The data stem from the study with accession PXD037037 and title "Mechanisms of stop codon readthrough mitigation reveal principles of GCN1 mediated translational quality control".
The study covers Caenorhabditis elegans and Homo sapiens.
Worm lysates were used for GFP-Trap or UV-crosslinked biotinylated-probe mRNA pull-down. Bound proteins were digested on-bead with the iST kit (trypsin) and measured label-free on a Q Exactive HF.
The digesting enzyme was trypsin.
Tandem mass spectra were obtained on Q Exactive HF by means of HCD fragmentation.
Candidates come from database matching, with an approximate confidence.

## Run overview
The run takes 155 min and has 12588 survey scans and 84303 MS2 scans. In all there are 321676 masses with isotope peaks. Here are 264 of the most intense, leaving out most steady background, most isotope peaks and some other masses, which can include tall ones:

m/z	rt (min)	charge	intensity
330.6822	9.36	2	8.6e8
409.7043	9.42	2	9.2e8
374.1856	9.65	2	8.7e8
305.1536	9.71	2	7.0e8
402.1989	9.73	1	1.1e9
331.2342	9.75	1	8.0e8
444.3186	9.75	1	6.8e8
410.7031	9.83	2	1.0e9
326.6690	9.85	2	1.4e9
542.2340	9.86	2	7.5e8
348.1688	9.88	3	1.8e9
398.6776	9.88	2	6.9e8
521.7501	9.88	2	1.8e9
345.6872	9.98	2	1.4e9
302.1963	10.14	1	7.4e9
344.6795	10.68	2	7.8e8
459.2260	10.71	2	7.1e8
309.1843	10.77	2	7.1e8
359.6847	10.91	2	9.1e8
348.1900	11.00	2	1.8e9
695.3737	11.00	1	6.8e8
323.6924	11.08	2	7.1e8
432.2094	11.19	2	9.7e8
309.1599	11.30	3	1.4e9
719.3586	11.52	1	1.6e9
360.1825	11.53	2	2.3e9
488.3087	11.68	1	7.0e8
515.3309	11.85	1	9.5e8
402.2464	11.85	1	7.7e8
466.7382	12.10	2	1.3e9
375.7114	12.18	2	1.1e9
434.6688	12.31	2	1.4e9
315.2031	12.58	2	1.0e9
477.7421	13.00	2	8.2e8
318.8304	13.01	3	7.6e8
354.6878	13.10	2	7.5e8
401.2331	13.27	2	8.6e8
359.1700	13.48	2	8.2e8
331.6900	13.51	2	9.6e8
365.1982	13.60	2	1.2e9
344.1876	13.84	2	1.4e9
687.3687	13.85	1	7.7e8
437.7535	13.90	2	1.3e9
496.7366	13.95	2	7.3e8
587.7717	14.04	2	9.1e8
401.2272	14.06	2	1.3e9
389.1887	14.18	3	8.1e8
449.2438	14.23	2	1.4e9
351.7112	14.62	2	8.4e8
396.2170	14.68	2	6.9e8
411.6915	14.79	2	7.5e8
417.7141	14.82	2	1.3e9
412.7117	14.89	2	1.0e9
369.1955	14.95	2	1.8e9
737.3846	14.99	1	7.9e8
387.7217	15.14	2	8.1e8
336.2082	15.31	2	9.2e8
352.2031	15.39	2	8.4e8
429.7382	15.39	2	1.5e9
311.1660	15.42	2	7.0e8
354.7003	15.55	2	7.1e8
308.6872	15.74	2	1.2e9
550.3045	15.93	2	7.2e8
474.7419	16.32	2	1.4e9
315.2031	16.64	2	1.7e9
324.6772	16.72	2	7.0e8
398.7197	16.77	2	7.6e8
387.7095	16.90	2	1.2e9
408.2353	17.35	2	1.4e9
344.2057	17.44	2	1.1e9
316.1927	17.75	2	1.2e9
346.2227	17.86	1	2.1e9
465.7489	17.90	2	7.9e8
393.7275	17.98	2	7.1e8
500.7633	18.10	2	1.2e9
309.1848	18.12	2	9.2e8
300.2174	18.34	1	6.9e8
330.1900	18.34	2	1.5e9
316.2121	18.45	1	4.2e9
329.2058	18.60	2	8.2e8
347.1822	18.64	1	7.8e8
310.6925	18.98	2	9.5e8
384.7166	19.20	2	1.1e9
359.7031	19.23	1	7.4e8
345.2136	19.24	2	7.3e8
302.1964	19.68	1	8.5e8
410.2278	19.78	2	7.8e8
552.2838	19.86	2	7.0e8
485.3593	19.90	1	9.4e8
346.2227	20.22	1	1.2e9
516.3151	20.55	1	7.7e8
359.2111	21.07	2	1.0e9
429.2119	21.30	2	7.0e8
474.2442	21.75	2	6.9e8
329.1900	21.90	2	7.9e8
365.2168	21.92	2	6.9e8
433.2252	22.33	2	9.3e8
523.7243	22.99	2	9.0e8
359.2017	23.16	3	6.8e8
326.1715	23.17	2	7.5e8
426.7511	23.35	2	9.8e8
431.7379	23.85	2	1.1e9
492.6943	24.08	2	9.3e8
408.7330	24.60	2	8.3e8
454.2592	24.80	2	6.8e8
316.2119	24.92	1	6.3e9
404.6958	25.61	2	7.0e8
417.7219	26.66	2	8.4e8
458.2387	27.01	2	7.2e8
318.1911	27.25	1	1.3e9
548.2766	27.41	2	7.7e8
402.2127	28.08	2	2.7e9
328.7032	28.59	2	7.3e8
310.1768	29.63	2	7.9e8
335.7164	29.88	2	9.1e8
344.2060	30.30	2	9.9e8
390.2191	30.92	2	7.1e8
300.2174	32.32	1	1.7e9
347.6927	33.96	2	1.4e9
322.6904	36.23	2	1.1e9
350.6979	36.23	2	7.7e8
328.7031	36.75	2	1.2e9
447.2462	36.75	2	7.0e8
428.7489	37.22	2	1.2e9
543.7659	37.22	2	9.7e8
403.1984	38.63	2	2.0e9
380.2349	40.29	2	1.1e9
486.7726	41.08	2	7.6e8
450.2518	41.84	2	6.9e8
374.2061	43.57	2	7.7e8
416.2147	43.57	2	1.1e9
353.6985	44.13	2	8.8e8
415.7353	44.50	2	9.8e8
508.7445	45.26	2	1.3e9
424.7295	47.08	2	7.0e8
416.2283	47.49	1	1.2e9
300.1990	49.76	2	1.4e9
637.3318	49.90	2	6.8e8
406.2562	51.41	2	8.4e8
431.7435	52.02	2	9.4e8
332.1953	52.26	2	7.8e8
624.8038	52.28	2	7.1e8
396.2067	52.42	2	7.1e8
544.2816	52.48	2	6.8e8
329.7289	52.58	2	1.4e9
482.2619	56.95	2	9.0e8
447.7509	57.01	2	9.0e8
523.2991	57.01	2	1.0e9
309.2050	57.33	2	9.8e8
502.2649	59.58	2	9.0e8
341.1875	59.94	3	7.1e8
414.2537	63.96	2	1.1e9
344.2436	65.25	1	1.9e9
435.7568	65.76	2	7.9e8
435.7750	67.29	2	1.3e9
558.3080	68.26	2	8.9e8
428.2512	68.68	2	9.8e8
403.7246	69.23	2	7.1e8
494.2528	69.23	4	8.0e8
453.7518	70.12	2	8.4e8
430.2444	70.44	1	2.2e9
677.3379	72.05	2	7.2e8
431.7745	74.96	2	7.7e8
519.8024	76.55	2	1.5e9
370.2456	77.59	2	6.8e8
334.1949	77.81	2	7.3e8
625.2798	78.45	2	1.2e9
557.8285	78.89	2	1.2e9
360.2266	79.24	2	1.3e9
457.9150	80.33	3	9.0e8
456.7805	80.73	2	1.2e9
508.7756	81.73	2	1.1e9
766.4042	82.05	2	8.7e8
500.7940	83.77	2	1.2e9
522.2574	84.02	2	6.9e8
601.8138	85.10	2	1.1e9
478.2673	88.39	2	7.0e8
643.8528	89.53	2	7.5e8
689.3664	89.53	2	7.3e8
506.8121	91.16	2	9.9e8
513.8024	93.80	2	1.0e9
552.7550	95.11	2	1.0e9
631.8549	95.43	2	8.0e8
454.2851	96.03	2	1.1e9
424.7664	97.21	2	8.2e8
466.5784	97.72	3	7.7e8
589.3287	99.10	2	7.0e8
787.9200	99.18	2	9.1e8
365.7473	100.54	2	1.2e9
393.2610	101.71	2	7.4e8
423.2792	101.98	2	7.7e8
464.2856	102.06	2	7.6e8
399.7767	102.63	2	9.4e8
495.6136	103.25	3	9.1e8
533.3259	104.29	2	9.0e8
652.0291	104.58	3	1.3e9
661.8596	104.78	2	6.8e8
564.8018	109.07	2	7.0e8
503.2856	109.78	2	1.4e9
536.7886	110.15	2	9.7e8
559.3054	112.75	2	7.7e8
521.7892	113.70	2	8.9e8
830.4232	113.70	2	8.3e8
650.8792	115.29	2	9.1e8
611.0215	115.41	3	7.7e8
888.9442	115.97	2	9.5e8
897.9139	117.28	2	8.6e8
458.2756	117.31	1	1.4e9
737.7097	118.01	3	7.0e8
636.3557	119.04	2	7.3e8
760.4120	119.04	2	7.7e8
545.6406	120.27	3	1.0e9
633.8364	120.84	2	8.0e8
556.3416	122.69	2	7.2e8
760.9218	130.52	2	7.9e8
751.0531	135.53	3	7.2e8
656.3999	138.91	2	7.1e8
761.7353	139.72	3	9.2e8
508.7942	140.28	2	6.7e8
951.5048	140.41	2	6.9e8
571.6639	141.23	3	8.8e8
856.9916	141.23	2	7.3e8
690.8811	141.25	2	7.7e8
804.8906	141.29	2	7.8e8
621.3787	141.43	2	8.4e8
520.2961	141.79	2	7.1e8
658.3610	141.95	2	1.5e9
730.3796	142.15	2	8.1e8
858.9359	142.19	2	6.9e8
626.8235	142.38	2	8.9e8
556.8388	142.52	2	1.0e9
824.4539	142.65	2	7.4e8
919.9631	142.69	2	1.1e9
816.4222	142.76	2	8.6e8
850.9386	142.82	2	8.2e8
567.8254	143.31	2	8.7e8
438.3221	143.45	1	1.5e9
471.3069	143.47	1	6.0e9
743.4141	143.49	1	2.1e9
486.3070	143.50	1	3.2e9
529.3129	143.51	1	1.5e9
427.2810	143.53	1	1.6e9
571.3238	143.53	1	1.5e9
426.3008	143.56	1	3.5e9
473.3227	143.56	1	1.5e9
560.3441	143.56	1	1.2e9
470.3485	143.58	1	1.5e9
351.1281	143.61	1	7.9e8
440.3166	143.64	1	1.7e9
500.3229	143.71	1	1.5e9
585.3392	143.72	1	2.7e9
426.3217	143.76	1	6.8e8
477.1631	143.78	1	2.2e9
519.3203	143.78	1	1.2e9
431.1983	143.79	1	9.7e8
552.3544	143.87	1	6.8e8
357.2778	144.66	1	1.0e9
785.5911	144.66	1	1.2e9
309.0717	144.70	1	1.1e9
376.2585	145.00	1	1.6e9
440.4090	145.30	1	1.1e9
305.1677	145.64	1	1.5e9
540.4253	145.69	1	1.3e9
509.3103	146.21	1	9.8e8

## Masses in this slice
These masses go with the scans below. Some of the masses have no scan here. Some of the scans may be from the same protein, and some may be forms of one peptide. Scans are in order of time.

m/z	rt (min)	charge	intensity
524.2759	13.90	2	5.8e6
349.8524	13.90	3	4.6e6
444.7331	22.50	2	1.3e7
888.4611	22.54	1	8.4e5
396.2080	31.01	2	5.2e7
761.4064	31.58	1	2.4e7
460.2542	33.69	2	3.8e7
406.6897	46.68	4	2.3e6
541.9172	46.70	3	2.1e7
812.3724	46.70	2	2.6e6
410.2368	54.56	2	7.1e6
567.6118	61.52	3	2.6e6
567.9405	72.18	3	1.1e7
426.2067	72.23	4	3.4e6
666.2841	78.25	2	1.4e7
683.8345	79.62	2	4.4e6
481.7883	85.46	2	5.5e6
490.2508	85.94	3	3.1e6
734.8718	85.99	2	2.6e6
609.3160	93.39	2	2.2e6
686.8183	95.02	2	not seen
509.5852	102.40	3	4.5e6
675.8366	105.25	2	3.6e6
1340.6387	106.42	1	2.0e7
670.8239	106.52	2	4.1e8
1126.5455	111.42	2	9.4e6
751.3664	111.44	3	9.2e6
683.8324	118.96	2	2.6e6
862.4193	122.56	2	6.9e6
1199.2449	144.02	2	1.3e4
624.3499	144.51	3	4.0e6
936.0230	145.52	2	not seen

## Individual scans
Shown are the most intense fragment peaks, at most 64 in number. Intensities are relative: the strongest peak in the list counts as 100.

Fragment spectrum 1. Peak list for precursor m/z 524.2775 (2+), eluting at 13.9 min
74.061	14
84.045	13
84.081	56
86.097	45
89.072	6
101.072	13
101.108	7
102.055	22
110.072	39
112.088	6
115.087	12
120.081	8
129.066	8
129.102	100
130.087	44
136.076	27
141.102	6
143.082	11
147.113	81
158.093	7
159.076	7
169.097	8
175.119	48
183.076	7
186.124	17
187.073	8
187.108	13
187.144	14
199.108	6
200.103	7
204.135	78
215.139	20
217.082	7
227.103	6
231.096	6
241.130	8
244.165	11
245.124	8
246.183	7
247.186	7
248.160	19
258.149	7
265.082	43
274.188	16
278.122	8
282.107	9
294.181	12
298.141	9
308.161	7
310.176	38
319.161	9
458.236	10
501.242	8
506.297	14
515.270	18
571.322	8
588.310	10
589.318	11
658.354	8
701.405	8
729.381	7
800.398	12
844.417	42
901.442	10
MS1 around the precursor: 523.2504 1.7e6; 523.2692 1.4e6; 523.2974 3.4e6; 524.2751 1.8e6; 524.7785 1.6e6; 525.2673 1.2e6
Ion assignments:
m/z 74.061: a1+
m/z 84.045: imm. E-H2O
m/z 84.081: imm. K-NH3
m/z 86.097: imm. L/I
m/z 101.108: imm. K
m/z 102.055: imm. E
m/z 112.088: imm. R-NH3
m/z 129.102: y1-H2O+
m/z 130.087: y1-NH3+
m/z 147.113: y1+
m/z 186.124: y2-H2O+
m/z 187.108: y2-NH3+
m/z 204.135: y2+
m/z 241.130: b2-NH3+
m/z 319.161: y3+
m/z 458.236: b4+
m/z 515.270: precursor-H2O++
m/z 571.322: b5+
m/z 658.354: b6+
m/z 844.417: b8+
m/z 901.442: b9+
Interpretation: TRAELSADGK
Confidence: 99%
From: Very long-chain specific acyl-CoA dehydrogenase, mitochondrial (acdh-12, Q19057)

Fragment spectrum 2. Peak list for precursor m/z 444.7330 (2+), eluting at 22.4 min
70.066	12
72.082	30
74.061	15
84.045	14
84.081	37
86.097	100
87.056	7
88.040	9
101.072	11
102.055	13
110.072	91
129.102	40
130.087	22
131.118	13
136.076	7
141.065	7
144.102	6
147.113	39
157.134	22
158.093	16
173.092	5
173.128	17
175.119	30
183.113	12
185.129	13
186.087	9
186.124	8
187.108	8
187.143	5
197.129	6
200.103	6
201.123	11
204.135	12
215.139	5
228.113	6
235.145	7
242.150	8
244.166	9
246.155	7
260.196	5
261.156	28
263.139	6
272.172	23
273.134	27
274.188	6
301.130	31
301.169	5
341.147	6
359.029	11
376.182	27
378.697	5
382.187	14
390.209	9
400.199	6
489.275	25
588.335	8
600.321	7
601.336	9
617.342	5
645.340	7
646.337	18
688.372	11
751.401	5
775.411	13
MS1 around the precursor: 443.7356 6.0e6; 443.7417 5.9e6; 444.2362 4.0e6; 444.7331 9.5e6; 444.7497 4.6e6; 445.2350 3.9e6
Ion assignments:
m/z 72.082: imm. V
m/z 84.081: imm. K-NH3
m/z 86.097: imm. L/I
m/z 110.072: imm. H
m/z 129.102: y1-H2O+
m/z 130.087: y1-NH3+
m/z 136.076: imm. Y
m/z 147.113: y1+
m/z 186.124: y2-H2O+
m/z 187.108: y2-NH3+
m/z 204.135: y2+
m/z 235.145: internal YV-CO
m/z 261.156: y3+
m/z 263.139: internal YV
m/z 273.134: a2+
m/z 301.130: b2+
m/z 376.182: y4+
m/z 382.187: b3-H2O+
m/z 400.199: b3+
m/z 588.335: y6+
m/z 751.401: y7+
Interpretation: HYVLN[Deamidated]GGK
Confidence: 99%
From: Very long-chain specific acyl-CoA dehydrogenase, mitochondrial (acdh-12, Q19057)

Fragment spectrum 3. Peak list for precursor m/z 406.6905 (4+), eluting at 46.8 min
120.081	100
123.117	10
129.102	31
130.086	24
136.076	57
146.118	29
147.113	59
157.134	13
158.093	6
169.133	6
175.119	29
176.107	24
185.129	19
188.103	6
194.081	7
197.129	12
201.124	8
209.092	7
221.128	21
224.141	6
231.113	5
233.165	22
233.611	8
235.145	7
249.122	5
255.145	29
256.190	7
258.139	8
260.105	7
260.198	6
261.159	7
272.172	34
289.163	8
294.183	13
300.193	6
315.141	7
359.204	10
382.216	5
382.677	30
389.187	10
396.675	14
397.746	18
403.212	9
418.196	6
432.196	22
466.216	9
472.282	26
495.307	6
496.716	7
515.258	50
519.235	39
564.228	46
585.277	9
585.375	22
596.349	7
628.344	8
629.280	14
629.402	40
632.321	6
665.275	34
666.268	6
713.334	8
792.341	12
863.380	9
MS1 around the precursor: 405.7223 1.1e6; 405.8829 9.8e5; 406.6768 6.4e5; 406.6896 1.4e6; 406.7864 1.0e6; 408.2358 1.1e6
Ion assignments:
m/z 136.076: imm. Y
m/z 158.093: y1-NH3+
m/z 175.119: y1+
m/z 233.611: b4++
m/z 255.145: y2-NH3+
m/z 272.172: y2+
m/z 315.141: b5++
m/z 396.675: b6++
m/z 466.216: b4+
m/z 496.716: b8++
m/z 519.235: y4+
m/z 629.280: b5+
m/z 632.321: y5+
m/z 792.341: b6+
m/z 863.380: b7+
Interpretation: HRGDYYAEISC[Carbamidomethyl]PR
Confidence: 99%
From: Conserved secreted protein (stha-3, Q9XWS6)

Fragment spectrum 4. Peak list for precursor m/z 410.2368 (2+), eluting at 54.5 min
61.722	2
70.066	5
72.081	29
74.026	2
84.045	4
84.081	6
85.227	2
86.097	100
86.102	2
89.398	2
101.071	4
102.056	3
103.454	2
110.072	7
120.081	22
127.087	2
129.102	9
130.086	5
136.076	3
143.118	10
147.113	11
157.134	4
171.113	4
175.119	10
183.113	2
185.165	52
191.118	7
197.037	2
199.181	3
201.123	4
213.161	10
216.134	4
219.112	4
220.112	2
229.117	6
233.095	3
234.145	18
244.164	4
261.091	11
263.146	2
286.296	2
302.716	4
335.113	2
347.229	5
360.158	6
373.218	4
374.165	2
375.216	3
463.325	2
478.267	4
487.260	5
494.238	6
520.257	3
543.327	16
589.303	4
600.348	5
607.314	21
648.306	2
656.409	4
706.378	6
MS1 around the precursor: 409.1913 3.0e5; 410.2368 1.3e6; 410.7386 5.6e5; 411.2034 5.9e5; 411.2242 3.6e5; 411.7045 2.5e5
Ion assignments:
m/z 72.081: imm. V
m/z 84.045: imm. E-H2O
m/z 84.081: imm. K-NH3
m/z 86.097: imm. L/I
m/z 102.056: imm. E
m/z 129.102: y1-H2O+
m/z 130.086: y1-NH3+
m/z 147.113: y1+
m/z 183.113: internal IS-H2O
m/z 185.165: a2+
m/z 201.123: internal IS
m/z 213.161: b2+
m/z 216.134: y2-H2O+
m/z 229.117: internal VE
m/z 233.095: internal EM-CO
m/z 234.145: y2+
m/z 261.091: internal EM
m/z 347.229: y3+
m/z 360.158: internal VEM
m/z 478.267: y4+
m/z 589.303: y5-H2O+
m/z 607.314: y5+
m/z 706.378: y6+
Interpretation: LVEMISK
Confidence: 99%
From: Very long-chain specific acyl-CoA dehydrogenase, mitochondrial (acdh-12, Q19057)

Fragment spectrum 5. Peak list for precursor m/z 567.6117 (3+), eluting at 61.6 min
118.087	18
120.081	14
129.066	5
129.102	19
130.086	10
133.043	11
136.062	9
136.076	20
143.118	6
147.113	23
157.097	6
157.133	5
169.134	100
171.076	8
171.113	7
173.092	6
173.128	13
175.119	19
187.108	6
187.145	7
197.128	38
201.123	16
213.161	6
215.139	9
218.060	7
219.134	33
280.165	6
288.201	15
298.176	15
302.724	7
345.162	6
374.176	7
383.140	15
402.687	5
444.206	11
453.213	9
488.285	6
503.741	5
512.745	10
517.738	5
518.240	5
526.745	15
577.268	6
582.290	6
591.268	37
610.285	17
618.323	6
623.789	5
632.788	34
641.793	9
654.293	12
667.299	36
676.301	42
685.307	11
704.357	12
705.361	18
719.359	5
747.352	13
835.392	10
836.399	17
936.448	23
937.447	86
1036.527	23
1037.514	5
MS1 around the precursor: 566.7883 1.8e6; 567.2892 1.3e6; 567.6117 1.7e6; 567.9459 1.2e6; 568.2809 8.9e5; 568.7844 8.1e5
Ion assignments:
m/z 118.087: y1+
m/z 120.081: b2-NH3++
m/z 133.043: imm. C(cam)
m/z 201.123: y2-H2O+
m/z 219.134: y2+
m/z 374.176: b6++
m/z 402.687: b7++
m/z 444.206: b8-H2O++
m/z 453.213: b8++
m/z 517.738: b9-H2O++
m/z 518.240: b9-NH3++
m/z 526.745: b9++
m/z 582.290: a5+
m/z 591.268: b10++
m/z 610.285: b5+
m/z 632.788: b11-H2O++
m/z 641.793: b11++
m/z 676.301: b12-H2O++
m/z 685.307: b12++
m/z 747.352: b6+
Interpretation: RVGC[Carbamidomethyl]HHGTFETSLTV
Confidence: 99%
From: Conserved secreted protein (stha-3, Q9XWS6)

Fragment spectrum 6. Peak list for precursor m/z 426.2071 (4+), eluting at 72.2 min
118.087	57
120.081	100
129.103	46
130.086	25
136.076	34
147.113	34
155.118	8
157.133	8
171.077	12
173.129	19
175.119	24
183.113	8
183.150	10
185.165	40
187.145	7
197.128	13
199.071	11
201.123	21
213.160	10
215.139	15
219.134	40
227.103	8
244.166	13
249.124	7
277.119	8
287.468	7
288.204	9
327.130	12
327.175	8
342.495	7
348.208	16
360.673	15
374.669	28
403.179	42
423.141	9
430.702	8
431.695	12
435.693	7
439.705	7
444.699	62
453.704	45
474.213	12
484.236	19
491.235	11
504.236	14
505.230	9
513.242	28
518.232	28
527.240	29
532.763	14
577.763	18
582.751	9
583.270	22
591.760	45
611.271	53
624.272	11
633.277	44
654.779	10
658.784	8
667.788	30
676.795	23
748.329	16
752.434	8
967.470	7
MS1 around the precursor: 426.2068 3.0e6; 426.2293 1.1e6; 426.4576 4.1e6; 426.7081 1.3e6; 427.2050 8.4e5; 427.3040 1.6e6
Ion assignments: nothing assigned
Interpretation: unassigned

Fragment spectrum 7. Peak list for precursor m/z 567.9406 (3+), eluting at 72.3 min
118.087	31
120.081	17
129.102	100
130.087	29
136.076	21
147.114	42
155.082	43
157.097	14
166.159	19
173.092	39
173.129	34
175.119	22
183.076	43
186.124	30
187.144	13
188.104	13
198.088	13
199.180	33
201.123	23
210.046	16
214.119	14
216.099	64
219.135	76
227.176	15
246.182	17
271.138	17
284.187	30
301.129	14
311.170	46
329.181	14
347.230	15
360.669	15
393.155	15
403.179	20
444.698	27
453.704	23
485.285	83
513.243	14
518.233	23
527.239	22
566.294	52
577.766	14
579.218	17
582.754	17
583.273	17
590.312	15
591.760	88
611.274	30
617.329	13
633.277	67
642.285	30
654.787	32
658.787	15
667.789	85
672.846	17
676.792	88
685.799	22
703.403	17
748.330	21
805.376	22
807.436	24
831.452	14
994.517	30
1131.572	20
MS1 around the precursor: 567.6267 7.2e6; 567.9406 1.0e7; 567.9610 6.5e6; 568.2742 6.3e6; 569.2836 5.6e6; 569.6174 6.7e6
Ion assignments: nothing assigned
Interpretation: none found

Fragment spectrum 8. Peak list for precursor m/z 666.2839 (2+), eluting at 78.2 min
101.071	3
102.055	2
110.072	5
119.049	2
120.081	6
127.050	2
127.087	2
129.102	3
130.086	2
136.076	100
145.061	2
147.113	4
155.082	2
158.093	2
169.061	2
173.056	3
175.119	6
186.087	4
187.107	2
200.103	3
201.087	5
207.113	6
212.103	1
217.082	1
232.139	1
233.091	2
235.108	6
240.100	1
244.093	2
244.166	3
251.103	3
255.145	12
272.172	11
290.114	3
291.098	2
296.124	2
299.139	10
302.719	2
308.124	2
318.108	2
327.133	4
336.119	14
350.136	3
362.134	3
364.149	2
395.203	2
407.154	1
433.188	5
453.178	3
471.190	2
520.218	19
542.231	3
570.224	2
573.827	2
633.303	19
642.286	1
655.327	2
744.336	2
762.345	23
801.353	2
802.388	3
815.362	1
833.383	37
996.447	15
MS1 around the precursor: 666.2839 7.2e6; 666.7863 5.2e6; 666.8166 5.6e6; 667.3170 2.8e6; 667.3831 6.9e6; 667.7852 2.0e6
Ion assignments: nothing assigned
Interpretation: unassigned

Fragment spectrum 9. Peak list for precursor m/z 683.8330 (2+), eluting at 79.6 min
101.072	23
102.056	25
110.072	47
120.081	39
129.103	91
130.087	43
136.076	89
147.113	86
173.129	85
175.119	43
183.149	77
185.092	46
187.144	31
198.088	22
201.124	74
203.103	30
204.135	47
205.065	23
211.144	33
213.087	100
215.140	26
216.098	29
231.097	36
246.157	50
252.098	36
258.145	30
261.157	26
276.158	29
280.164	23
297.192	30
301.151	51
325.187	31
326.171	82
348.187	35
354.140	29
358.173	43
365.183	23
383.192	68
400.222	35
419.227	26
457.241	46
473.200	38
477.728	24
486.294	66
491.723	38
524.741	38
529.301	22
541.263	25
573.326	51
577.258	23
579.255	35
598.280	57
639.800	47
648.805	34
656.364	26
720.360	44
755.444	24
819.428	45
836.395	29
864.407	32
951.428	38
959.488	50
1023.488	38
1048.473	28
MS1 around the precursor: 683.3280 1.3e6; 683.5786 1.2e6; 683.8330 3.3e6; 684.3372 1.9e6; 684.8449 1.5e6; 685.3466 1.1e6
Ion assignments:
m/z 102.056: a1+
m/z 129.103: y1-H2O+
m/z 130.087: y1-NH3+
m/z 147.113: y1+
m/z 203.103: a2+
m/z 213.087: b2-H2O+
m/z 231.097: b2+
m/z 258.145: y2-H2O+
m/z 276.158: y2+
m/z 326.171: b3-H2O+
m/z 383.192: b4-H2O+
m/z 486.294: y4+
m/z 573.326: y5+
m/z 656.364: y6-CH4SO+
m/z 720.360: y6+
m/z 819.428: y7+
m/z 959.488: y9-CH4SO+
m/z 1023.488: y9+
Interpretation: ETLGM[Oxidation]VM[Oxidation]SPLEK
Confidence: 99%
From: Very long-chain specific acyl-CoA dehydrogenase, mitochondrial (acdh-12, Q19057)

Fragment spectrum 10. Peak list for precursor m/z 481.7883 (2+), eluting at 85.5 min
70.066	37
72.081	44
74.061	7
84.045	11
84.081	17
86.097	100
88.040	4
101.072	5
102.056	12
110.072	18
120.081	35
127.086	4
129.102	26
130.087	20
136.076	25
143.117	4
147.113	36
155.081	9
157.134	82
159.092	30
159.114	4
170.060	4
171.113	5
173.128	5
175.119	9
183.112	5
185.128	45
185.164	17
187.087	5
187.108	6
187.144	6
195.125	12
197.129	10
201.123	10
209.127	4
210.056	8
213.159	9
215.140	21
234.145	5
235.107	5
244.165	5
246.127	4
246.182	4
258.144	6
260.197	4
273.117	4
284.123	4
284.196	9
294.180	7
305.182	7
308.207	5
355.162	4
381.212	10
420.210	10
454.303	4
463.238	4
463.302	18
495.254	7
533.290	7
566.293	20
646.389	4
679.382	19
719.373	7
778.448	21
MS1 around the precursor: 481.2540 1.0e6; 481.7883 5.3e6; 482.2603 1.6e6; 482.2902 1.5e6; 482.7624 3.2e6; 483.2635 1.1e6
Ion assignments:
m/z 72.081: imm. V
m/z 84.081: imm. K-NH3
m/z 86.097: imm. L/I
m/z 120.081: imm. F
m/z 129.102: y1-H2O+
m/z 130.087: y1-NH3+
m/z 147.113: y1+
m/z 157.134: a2+
m/z 185.128: b2+
m/z 185.164: internal IV-CO
m/z 213.159: internal IV
m/z 235.107: internal SF
m/z 273.117: internal ANS
m/z 284.196: b3+
m/z 294.180: y2+
m/z 381.212: y3+
m/z 495.254: y4+
m/z 566.293: y5+
m/z 679.382: y6+
m/z 778.448: y7+
Interpretation: AIVLANSFK
Confidence: 99%
From: Ribosomal RNA processing protein 1 homolog (rrp-1, Q18674)

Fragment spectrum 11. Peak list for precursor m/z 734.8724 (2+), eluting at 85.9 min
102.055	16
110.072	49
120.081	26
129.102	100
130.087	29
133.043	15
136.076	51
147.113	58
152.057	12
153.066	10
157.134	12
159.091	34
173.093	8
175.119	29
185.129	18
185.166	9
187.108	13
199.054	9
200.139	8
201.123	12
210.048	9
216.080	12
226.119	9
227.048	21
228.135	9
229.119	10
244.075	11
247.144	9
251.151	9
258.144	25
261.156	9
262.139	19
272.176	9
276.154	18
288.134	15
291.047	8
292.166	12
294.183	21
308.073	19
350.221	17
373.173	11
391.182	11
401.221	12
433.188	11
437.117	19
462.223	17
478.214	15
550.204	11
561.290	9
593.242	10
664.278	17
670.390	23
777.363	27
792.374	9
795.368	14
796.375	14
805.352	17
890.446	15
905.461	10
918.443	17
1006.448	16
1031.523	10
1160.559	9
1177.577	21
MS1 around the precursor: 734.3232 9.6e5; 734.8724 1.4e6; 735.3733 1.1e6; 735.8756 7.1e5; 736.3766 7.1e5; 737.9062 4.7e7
Ion assignments:
m/z 102.055: imm. E
m/z 129.102: y1-H2O+
m/z 130.087: y1-NH3+
m/z 136.076: imm. Y
m/z 147.113: y1+
m/z 159.091: imm. W
m/z 258.144: y2-H2O+
m/z 276.154: y2+
m/z 292.166: b2+
m/z 373.173: y3-H2O+
m/z 391.182: y3+
m/z 401.221: internal TWI
m/z 478.214: y4+
m/z 593.242: y5+
m/z 664.278: y6+
m/z 777.363: y7+
m/z 890.446: y8+
m/z 1177.577: y10+
Interpretation: KYTWILADSDEK
Confidence: 99%
From: Conserved secreted protein (stha-3, Q9XWS6)

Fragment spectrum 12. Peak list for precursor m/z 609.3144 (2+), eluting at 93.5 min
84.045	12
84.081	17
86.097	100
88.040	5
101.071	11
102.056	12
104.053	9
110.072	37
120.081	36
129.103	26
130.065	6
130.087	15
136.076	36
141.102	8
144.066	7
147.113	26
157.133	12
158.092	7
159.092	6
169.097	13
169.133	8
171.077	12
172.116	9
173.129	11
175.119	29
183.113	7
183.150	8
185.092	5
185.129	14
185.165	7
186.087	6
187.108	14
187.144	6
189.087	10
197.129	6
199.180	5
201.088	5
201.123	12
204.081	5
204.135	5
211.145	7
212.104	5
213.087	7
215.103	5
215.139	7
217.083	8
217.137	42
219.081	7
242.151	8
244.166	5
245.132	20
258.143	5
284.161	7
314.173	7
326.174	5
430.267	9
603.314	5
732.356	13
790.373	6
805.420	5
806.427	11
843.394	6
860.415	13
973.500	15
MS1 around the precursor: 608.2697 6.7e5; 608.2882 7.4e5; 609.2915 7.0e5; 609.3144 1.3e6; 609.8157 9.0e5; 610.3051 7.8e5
Ion assignments:
m/z 84.045: imm. E-H2O
m/z 86.097: imm. L/I
m/z 88.040: imm. D
m/z 101.071: imm. Q
m/z 102.056: imm. E
m/z 104.053: imm. M
m/z 158.092: y1-NH3+
m/z 175.119: y1+
m/z 217.137: a2+
m/z 245.132: b2+
m/z 314.173: internal ELA
m/z 603.314: y5+
m/z 732.356: y6+
m/z 843.394: y7-NH3+
m/z 860.415: y7+
m/z 973.500: y8+
Interpretation: MILQEELADR
Confidence: 99%
From: Ribosomal RNA processing protein 1 homolog (rrp-1, Q18674)

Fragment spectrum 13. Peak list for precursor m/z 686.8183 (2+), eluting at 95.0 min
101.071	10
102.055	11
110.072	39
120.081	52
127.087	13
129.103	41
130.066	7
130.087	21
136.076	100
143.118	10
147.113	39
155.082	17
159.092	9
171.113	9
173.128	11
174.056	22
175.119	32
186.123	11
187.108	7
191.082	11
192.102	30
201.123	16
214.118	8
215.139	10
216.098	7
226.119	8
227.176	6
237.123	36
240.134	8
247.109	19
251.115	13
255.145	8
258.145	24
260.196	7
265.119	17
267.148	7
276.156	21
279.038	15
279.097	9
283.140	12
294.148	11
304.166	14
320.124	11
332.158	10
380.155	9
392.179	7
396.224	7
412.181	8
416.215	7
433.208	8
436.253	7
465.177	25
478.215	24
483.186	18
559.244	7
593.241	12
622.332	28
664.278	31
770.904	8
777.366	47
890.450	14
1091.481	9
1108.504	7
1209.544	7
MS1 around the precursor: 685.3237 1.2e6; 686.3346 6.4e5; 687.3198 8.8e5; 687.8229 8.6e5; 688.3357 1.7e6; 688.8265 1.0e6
Relative to scan 11, this peptide measures about 96.11 Da lighter. Shared peaks include that scan's y1+, y2+, y4+, y5+, y6+, y7+ and y8+.
Ion assignments:
m/z 102.055: imm. E
m/z 129.103: y1-H2O+
m/z 130.087: y1-NH3+
m/z 136.076: imm. Y
m/z 147.113: y1+
m/z 159.092: imm. W
m/z 227.176: internal IL
m/z 237.123: a2+
m/z 247.109: b2-H2O+
m/z 258.145: y2-H2O+
m/z 265.119: b2+
m/z 276.156: y2+
m/z 304.166: internal W[Dioxidation]I-CO
m/z 320.124: internal TW[Dioxidation]
m/z 332.158: internal W[Dioxidation]I
m/z 433.208: internal TW[Dioxidation]I
m/z 465.177: b3-H2O+
m/z 478.215: y4+
m/z 483.186: b3+
m/z 593.241: y5+
m/z 664.278: y6+
m/z 777.366: y7+
m/z 890.450: y8+
m/z 1091.481: y9-NH3+
m/z 1108.504: y9+
m/z 1209.544: y10+
Interpretation: YTW[Dioxidation]ILADSDEK
Confidence: 90%
From: Conserved secreted protein (stha-3, Q9XWS6)

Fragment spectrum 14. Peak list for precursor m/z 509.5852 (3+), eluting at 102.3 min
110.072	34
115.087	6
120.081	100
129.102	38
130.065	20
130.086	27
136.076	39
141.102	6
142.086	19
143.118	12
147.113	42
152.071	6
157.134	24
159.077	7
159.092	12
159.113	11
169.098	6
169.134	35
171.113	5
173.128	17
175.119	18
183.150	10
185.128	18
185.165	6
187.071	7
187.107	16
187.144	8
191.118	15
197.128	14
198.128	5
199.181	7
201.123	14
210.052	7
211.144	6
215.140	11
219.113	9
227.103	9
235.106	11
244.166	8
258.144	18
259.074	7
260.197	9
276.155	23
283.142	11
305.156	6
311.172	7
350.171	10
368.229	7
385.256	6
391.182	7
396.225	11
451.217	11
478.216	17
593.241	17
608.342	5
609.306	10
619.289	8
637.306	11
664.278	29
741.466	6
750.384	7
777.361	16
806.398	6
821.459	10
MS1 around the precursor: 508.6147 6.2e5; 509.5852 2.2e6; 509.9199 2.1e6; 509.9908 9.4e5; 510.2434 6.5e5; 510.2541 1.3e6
Relative to scan 11, this peptide measures about 58.00 Da heavier. Recurring here: that scan's y1+, y2+, y3+, y4+, y5+, y6+ and y7+. Shifted by that mass: scan 11's b2+ to 350.171.
Ion assignments:
m/z 129.102: y1-H2O+
m/z 130.086: y1-NH3+
m/z 136.076: imm. Y
m/z 147.113: y1+
m/z 159.092: imm. W
m/z 159.113: a1+
m/z 258.144: y2-H2O+
m/z 276.155: y2+
m/z 350.171: b2+
m/z 391.182: y3+
m/z 451.217: b3+
m/z 478.216: y4+
m/z 593.241: y5+
m/z 619.289: b4-H2O+
m/z 664.278: y6+
m/z 750.384: b5+
m/z 777.361: y7+
Interpretation: K[Carboxymethyl]YTWILADSDEK
Confidence: 75%
Other candidates: something unlisted (confidence 25%)
From: Conserved secreted protein (stha-3, Q9XWS6), if the peptide is right

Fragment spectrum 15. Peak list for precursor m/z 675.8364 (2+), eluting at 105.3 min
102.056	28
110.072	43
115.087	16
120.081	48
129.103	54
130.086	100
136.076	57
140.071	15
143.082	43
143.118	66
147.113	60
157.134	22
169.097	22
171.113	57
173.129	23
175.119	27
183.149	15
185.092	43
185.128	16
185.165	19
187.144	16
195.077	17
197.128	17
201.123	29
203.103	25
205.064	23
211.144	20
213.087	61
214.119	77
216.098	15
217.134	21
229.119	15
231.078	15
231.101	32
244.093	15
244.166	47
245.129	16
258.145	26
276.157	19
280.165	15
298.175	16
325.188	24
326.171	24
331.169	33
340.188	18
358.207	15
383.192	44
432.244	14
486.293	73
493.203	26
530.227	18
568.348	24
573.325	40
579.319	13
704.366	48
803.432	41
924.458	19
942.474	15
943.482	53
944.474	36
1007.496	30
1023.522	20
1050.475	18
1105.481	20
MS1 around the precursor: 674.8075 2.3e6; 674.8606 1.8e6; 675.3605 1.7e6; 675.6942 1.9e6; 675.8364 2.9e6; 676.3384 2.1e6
Against scan 9, this peptide measures about 15.99 Da lighter. The peaks in common include that scan's b2+, y1+, y2+, y4+ and y5+. Moved by the same mass: scan 9's y6+ to 704.366, y7+ to 803.432, y9+ to 1007.496.
Ion assignments:
m/z 102.056: a1+
m/z 129.103: y1-H2O+
m/z 130.086: y1-NH3+
m/z 147.113: y1+
m/z 203.103: a2+
m/z 213.087: b2-H2O+
m/z 231.101: b2+
m/z 258.145: y2-H2O+
m/z 276.157: y2+
m/z 280.165: internal SPL-H2O
m/z 298.175: internal SPL
m/z 326.171: b3-H2O+
m/z 340.188: internal PLE
m/z 383.192: b4-H2O+
m/z 486.293: y4+
m/z 530.227: b5-H2O+
m/z 573.325: y5+
m/z 704.366: y6+
m/z 803.432: y7+
m/z 1007.496: y9+
Interpretation: ETLGM[Oxidation]VMSPLEK
Confidence: 99%
From: Very long-chain specific acyl-CoA dehydrogenase, mitochondrial (acdh-12, Q19057)

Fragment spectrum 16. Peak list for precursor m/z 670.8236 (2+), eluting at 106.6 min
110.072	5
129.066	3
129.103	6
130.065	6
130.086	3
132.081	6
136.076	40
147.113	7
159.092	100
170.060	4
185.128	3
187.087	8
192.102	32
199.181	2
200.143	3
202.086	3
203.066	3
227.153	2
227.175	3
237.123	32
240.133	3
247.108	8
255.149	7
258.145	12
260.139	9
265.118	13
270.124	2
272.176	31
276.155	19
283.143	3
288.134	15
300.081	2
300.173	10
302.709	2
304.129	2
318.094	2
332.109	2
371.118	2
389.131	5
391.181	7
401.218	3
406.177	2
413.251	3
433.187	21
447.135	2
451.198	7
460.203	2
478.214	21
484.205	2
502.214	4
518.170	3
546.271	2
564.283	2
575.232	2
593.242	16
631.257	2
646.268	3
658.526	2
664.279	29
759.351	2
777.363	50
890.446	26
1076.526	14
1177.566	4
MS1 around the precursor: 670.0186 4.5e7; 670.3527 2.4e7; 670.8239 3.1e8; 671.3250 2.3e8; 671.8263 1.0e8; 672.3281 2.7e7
Against scan 13, the neutral mass is about 31.99 Da lighter. Recurring here: that scan's b2+, y1+, y2+, y4+, y5+, y6+, y7+ and y8+. Moved by the same mass: scan 13's b3+ to 451.198, y9+ to 1076.526, y10+ to 1177.566.
Ion assignments:
m/z 129.103: y1-H2O+
m/z 130.086: y1-NH3+
m/z 136.076: imm. Y
m/z 147.113: y1+
m/z 159.092: imm. W
m/z 185.128: internal LA
m/z 199.181: internal IL-CO
m/z 203.066: internal DS
m/z 227.175: internal IL
m/z 237.123: a2+
m/z 247.108: b2-H2O+
m/z 258.145: y2-H2O+
m/z 260.139: internal TW-CO
m/z 265.118: b2+
m/z 270.124: internal TW-H2O
m/z 272.176: internal WI-CO
m/z 276.155: y2+
m/z 288.134: internal TW
m/z 300.081: internal DSD-H2O
m/z 300.173: internal WI
m/z 318.094: internal DSD
m/z 332.109: internal SDE
m/z 389.131: internal ADSD
m/z 391.181: y3+
m/z 401.218: internal TWI
m/z 433.187: b3-H2O+
m/z 447.135: internal DSDE
m/z 451.198: b3+
m/z 460.203: y4-H2O+
m/z 478.214: y4+
m/z 546.271: b4-H2O+
m/z 564.283: b4+
m/z 575.232: y5-H2O+
m/z 593.242: y5+
m/z 646.268: y6-H2O+
m/z 664.279: y6+
m/z 759.351: y7-H2O+
m/z 777.363: y7+
m/z 890.446: y8+
m/z 1076.526: y9+
m/z 1177.566: y10+
Interpretation: YTWILADSDEK
Confidence: 99%
From: Conserved secreted protein (stha-3, Q9XWS6)

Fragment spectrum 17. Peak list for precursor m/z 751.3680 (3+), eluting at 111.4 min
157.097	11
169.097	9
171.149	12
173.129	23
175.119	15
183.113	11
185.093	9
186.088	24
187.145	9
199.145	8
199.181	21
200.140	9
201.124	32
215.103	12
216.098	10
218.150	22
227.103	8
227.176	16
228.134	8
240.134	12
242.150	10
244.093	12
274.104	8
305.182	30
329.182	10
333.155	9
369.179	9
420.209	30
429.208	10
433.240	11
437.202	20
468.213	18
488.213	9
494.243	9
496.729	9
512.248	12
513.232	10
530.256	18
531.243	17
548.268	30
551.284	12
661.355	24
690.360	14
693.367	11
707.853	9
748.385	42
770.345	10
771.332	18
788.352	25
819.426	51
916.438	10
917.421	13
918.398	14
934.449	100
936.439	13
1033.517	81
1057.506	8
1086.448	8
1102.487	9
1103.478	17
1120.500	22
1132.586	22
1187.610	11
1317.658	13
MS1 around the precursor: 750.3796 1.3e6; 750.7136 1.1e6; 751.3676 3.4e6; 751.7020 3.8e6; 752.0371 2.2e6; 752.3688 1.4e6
Ion assignments:
m/z 171.149: internal VV-CO
m/z 173.129: a2+
m/z 183.113: b2-H2O+
m/z 186.088: internal GQ
m/z 199.145: internal VV
m/z 200.140: y2-H2O+
m/z 201.124: b2+
m/z 215.103: internal VD
m/z 216.098: internal NT
m/z 218.150: y2+
m/z 228.134: internal QV
m/z 240.134: b3-H2O+
m/z 242.150: internal LQ
m/z 244.093: internal QD
m/z 274.104: internal DAS
m/z 305.182: y3+
m/z 329.182: internal SLQ
m/z 333.155: internal FGQ
m/z 420.209: y4+
m/z 429.208: b5+
m/z 512.248: b6-H2O+
m/z 513.232: b6-NH3+
m/z 530.256: b6+
m/z 531.243: y5-NH3+
m/z 548.268: y5+
m/z 661.355: y6+
m/z 748.385: y7+
m/z 770.345: b9-H2O+
m/z 771.332: b9-NH3+
m/z 788.352: b9+
m/z 819.426: y8+
m/z 916.438: y9-H2O+
m/z 917.421: b10-H2O+
m/z 918.398: b10-NH3+
m/z 934.449: y9+
m/z 1033.517: y10+
m/z 1102.487: b12-H2O+
m/z 1103.478: b12-NH3+
m/z 1120.500: b12+
m/z 1132.586: y11+
m/z 1317.658: y13+
Interpretation: VTGGNTGSNFGQVVDASLQDSAK
Confidence: 99%
From: Very long-chain specific acyl-CoA dehydrogenase, mitochondrial (acdh-12, Q19057)

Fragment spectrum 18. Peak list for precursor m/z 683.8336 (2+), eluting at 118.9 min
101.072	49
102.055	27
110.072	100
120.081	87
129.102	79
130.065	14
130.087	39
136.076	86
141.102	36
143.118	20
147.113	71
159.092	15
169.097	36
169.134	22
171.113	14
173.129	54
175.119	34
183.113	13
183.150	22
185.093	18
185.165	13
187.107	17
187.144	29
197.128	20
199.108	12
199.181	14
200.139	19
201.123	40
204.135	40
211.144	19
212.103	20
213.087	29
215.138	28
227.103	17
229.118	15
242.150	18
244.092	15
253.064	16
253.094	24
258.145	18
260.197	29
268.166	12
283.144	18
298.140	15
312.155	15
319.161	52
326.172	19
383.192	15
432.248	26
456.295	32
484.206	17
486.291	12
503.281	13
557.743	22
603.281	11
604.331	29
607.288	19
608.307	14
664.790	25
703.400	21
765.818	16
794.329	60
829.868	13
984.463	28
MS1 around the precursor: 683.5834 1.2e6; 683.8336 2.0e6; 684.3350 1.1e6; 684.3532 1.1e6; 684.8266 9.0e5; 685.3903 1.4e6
Ion assignments:
m/z 102.055: a1+
m/z 129.102: y1-H2O+
m/z 130.087: y1-NH3+
m/z 147.113: y1+
m/z 213.087: b2-H2O+
m/z 258.145: y2-H2O+
m/z 326.172: b3-H2O+
m/z 383.192: b4-H2O+
m/z 486.291: y4+
m/z 794.329: b7+
Interpretation: ETLGM[Oxidation]VM[Oxidation]SPLEK
Confidence: 90%
From: Very long-chain specific acyl-CoA dehydrogenase, mitochondrial (acdh-12, Q19057)

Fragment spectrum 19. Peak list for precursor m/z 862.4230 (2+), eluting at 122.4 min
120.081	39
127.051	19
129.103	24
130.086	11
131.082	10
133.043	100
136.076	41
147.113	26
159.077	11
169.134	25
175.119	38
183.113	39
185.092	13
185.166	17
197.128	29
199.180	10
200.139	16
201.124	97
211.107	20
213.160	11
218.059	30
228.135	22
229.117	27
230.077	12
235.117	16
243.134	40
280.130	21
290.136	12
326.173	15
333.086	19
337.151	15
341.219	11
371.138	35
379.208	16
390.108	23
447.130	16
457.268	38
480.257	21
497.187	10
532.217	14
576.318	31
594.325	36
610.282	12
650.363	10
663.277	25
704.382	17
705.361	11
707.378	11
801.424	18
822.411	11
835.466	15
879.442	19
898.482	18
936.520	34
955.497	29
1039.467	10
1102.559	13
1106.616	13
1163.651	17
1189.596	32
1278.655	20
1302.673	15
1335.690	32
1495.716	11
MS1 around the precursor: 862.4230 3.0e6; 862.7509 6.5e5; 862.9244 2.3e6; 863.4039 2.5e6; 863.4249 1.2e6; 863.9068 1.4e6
Ion assignments:
m/z 133.043: imm. C(cam)
m/z 201.124: a2+
m/z 211.107: b2-H2O+
m/z 228.135: internal GGL
m/z 229.117: b2+
m/z 230.077: internal GN[Deamidated]G
m/z 243.134: y2-H2O+
m/z 326.173: internal PVE
m/z 333.086: internal C[Carbamidomethyl]GN[Deamidated]
m/z 371.138: b3-H2O+
m/z 379.208: internal LQH
m/z 390.108: internal C[Carbamidomethyl]GN[Deamidated]G
m/z 457.268: y4+
m/z 480.257: internal TLQH
m/z 576.318: y5-H2O+
m/z 594.325: y5+
m/z 704.382: y6-H2O+
m/z 705.361: y6-NH3+
m/z 835.466: y7+
m/z 936.520: y8+
m/z 1106.616: y10+
m/z 1163.651: y11+
m/z 1278.655: y12+
m/z 1335.690: y13+
m/z 1495.716: y14+
Interpretation: EVC[Carbamidomethyl]GN[Deamidated]GGLTLQHPVEL
Confidence: 98%
From: Very long-chain specific acyl-CoA dehydrogenase, mitochondrial (acdh-12, Q19057)

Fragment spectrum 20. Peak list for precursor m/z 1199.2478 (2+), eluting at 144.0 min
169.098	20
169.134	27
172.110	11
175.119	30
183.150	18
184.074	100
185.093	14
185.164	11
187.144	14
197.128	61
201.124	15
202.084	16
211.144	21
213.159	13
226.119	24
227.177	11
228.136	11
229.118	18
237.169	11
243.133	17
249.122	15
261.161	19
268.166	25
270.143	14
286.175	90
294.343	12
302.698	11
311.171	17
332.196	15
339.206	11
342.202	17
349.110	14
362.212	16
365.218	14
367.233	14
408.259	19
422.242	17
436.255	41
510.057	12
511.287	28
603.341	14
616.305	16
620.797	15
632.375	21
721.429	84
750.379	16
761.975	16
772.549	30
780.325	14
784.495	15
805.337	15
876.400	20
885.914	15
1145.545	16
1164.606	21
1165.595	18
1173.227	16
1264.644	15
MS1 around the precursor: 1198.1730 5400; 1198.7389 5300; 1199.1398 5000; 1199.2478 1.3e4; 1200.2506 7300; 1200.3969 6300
Ion assignments: nothing assigned
Interpretation: no peptide assigned

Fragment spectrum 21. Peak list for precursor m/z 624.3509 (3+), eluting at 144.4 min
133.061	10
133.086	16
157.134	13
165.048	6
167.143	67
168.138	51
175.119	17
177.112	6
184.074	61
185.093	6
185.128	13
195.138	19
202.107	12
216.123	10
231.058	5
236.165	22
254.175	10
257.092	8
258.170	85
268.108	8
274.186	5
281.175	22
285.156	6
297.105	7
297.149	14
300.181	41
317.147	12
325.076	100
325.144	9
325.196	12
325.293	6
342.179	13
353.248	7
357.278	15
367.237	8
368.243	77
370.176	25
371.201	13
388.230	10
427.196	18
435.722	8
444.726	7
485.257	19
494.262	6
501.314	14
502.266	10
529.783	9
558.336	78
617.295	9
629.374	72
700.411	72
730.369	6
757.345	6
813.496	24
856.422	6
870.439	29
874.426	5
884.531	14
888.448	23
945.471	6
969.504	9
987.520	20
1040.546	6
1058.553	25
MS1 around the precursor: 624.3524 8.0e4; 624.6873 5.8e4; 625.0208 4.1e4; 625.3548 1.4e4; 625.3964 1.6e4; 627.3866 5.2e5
Ion assignments:
m/z 175.119: y1+
m/z 274.186: y2+
m/z 285.156: internal GLN
m/z 371.201: y3-NH3+
m/z 388.230: y3+
m/z 501.314: y4+
m/z 502.266: b5+
m/z 558.336: y5+
m/z 617.295: internal PSFGID
m/z 629.374: y6+
m/z 700.411: y7+
m/z 813.496: y8+
m/z 870.439: b9-H2O+
m/z 884.531: y9+
m/z 888.448: b9+
m/z 969.504: b10-H2O+
m/z 987.520: b10+
m/z 1040.546: b11-H2O+
m/z 1058.553: b11+
Interpretation: IPSFGIDGTVALAAGLNVR
Confidence: 99%
From: Conserved secreted protein (stha-3, Q9XWS6)

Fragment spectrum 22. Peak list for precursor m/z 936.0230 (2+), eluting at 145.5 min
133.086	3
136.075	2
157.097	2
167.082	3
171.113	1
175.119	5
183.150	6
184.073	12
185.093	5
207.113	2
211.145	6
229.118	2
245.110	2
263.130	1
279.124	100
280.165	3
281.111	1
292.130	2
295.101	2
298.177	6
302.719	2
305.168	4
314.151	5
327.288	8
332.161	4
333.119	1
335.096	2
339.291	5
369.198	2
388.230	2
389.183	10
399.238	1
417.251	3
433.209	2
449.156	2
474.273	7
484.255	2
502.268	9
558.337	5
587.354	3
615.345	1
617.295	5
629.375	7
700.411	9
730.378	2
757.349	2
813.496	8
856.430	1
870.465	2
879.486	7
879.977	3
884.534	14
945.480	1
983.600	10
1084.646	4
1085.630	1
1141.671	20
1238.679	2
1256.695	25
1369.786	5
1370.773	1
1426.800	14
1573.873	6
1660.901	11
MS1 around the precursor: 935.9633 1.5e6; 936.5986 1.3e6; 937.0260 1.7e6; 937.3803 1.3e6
Same neutral mass as scan 21, at another charge. The peaks in common include scan 21's b5+, y1+, y3+, y5+, y6+, y7+, y8+ and y9+.
Ion assignments:
m/z 157.097: internal PS-CO
m/z 167.082: internal PS-H2O
m/z 171.113: internal GI
m/z 175.119: y1+
m/z 183.150: a2+
m/z 185.093: internal PS
m/z 211.145: b2+
m/z 229.118: internal ID
m/z 280.165: b3-H2O+
m/z 292.130: internal SFG
m/z 298.177: b3+
m/z 314.151: internal PSF-H2O
m/z 332.161: internal PSF
m/z 388.230: y3+
m/z 389.183: internal PSFG
m/z 433.209: internal FGID
m/z 474.273: a5+
m/z 484.255: b5-H2O+
m/z 502.268: b5+
m/z 558.337: y5+
m/z 587.354: a6+
m/z 615.345: b6+
m/z 617.295: internal PSFGID
m/z 629.375: y6+
m/z 700.411: y7+
m/z 730.378: b7+
m/z 813.496: y8+
m/z 879.486: y18++
m/z 884.534: y9+
m/z 983.600: y10+
m/z 1084.646: y11+
m/z 1141.671: y12+
m/z 1238.679: y13-H2O+
m/z 1256.695: y13+
m/z 1369.786: y14+
m/z 1426.800: y15+
m/z 1573.873: y16+
m/z 1660.901: y17+
Interpretation: IPSFGIDGTVALAAGLNVR
Confidence: 99%
From: Conserved secreted protein (stha-3, Q9XWS6)

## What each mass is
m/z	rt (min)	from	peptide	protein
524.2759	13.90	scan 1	TRAELSADGK	acdh-12
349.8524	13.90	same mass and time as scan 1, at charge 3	TRAELSADGK	acdh-12
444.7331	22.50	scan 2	HYVLN[Deamidated]GGK	acdh-12
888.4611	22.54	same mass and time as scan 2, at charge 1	HYVLN[Deamidated]GGK	acdh-12
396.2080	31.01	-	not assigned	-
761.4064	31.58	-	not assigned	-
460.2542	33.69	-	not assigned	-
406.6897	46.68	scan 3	HRGDYYAEISC[Carbamidomethyl]PR	stha-3
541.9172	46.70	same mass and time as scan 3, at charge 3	HRGDYYAEISC[Carbamidomethyl]PR	stha-3
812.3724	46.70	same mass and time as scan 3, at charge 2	HRGDYYAEISC[Carbamidomethyl]PR	stha-3
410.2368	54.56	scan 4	LVEMISK	acdh-12
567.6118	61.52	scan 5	RVGC[Carbamidomethyl]HHGTFETSLTV	stha-3
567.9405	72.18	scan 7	not assigned	-
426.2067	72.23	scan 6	not assigned	-
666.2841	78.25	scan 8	not assigned	-
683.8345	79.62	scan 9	ETLGM[Oxidation]VM[Oxidation]SPLEK	acdh-12
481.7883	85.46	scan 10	AIVLANSFK	rrp-1
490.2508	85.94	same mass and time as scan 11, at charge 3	KYTWILADSDEK	stha-3
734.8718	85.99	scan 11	KYTWILADSDEK	stha-3
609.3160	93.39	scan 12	MILQEELADR	rrp-1
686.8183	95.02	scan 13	YTW[Dioxidation]ILADSDEK	stha-3
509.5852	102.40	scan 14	K[Carboxymethyl]YTWILADSDEK (uncertain)	stha-3, if the peptide is right
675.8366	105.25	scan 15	ETLGM[Oxidation]VMSPLEK	acdh-12
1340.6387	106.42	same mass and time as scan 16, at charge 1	YTWILADSDEK	stha-3
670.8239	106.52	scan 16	YTWILADSDEK	stha-3
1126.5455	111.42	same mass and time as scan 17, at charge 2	VTGGNTGSNFGQVVDASLQDSAK	acdh-12
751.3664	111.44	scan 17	VTGGNTGSNFGQVVDASLQDSAK	acdh-12
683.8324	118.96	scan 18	ETLGM[Oxidation]VM[Oxidation]SPLEK	acdh-12
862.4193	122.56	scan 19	EVC[Carbamidomethyl]GN[Deamidated]GGLTLQHPVEL	acdh-12
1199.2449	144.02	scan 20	not assigned	-
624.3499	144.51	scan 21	IPSFGIDGTVALAAGLNVR	stha-3
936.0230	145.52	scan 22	IPSFGIDGTVALAAGLNVR	stha-3

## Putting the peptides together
- Scans 1, 2, 4, 9, 15, 17, 18 and 19: 6 peptides of Very long-chain specific acyl-CoA dehydrogenase, mitochondrial (acdh-12, Q19057). These scans cover residues 69-80, 199-216, 351-357, 470-492 and 598-613 of its 613 residues.
- Scans 3, 5, 11, 13, 16, 21 and 22: 5 peptides of Conserved secreted protein (stha-3, Q9XWS6). These scans cover residues 77-89, 95-125 and 151-165 of its 165 residues. Scan 14 may belong here too.
- Scans 10 and 12: 2 peptides of Ribosomal RNA processing protein 1 homolog (rrp-1, Q18674). These scans cover residues 66-75 and 307-315 of its 397 residues.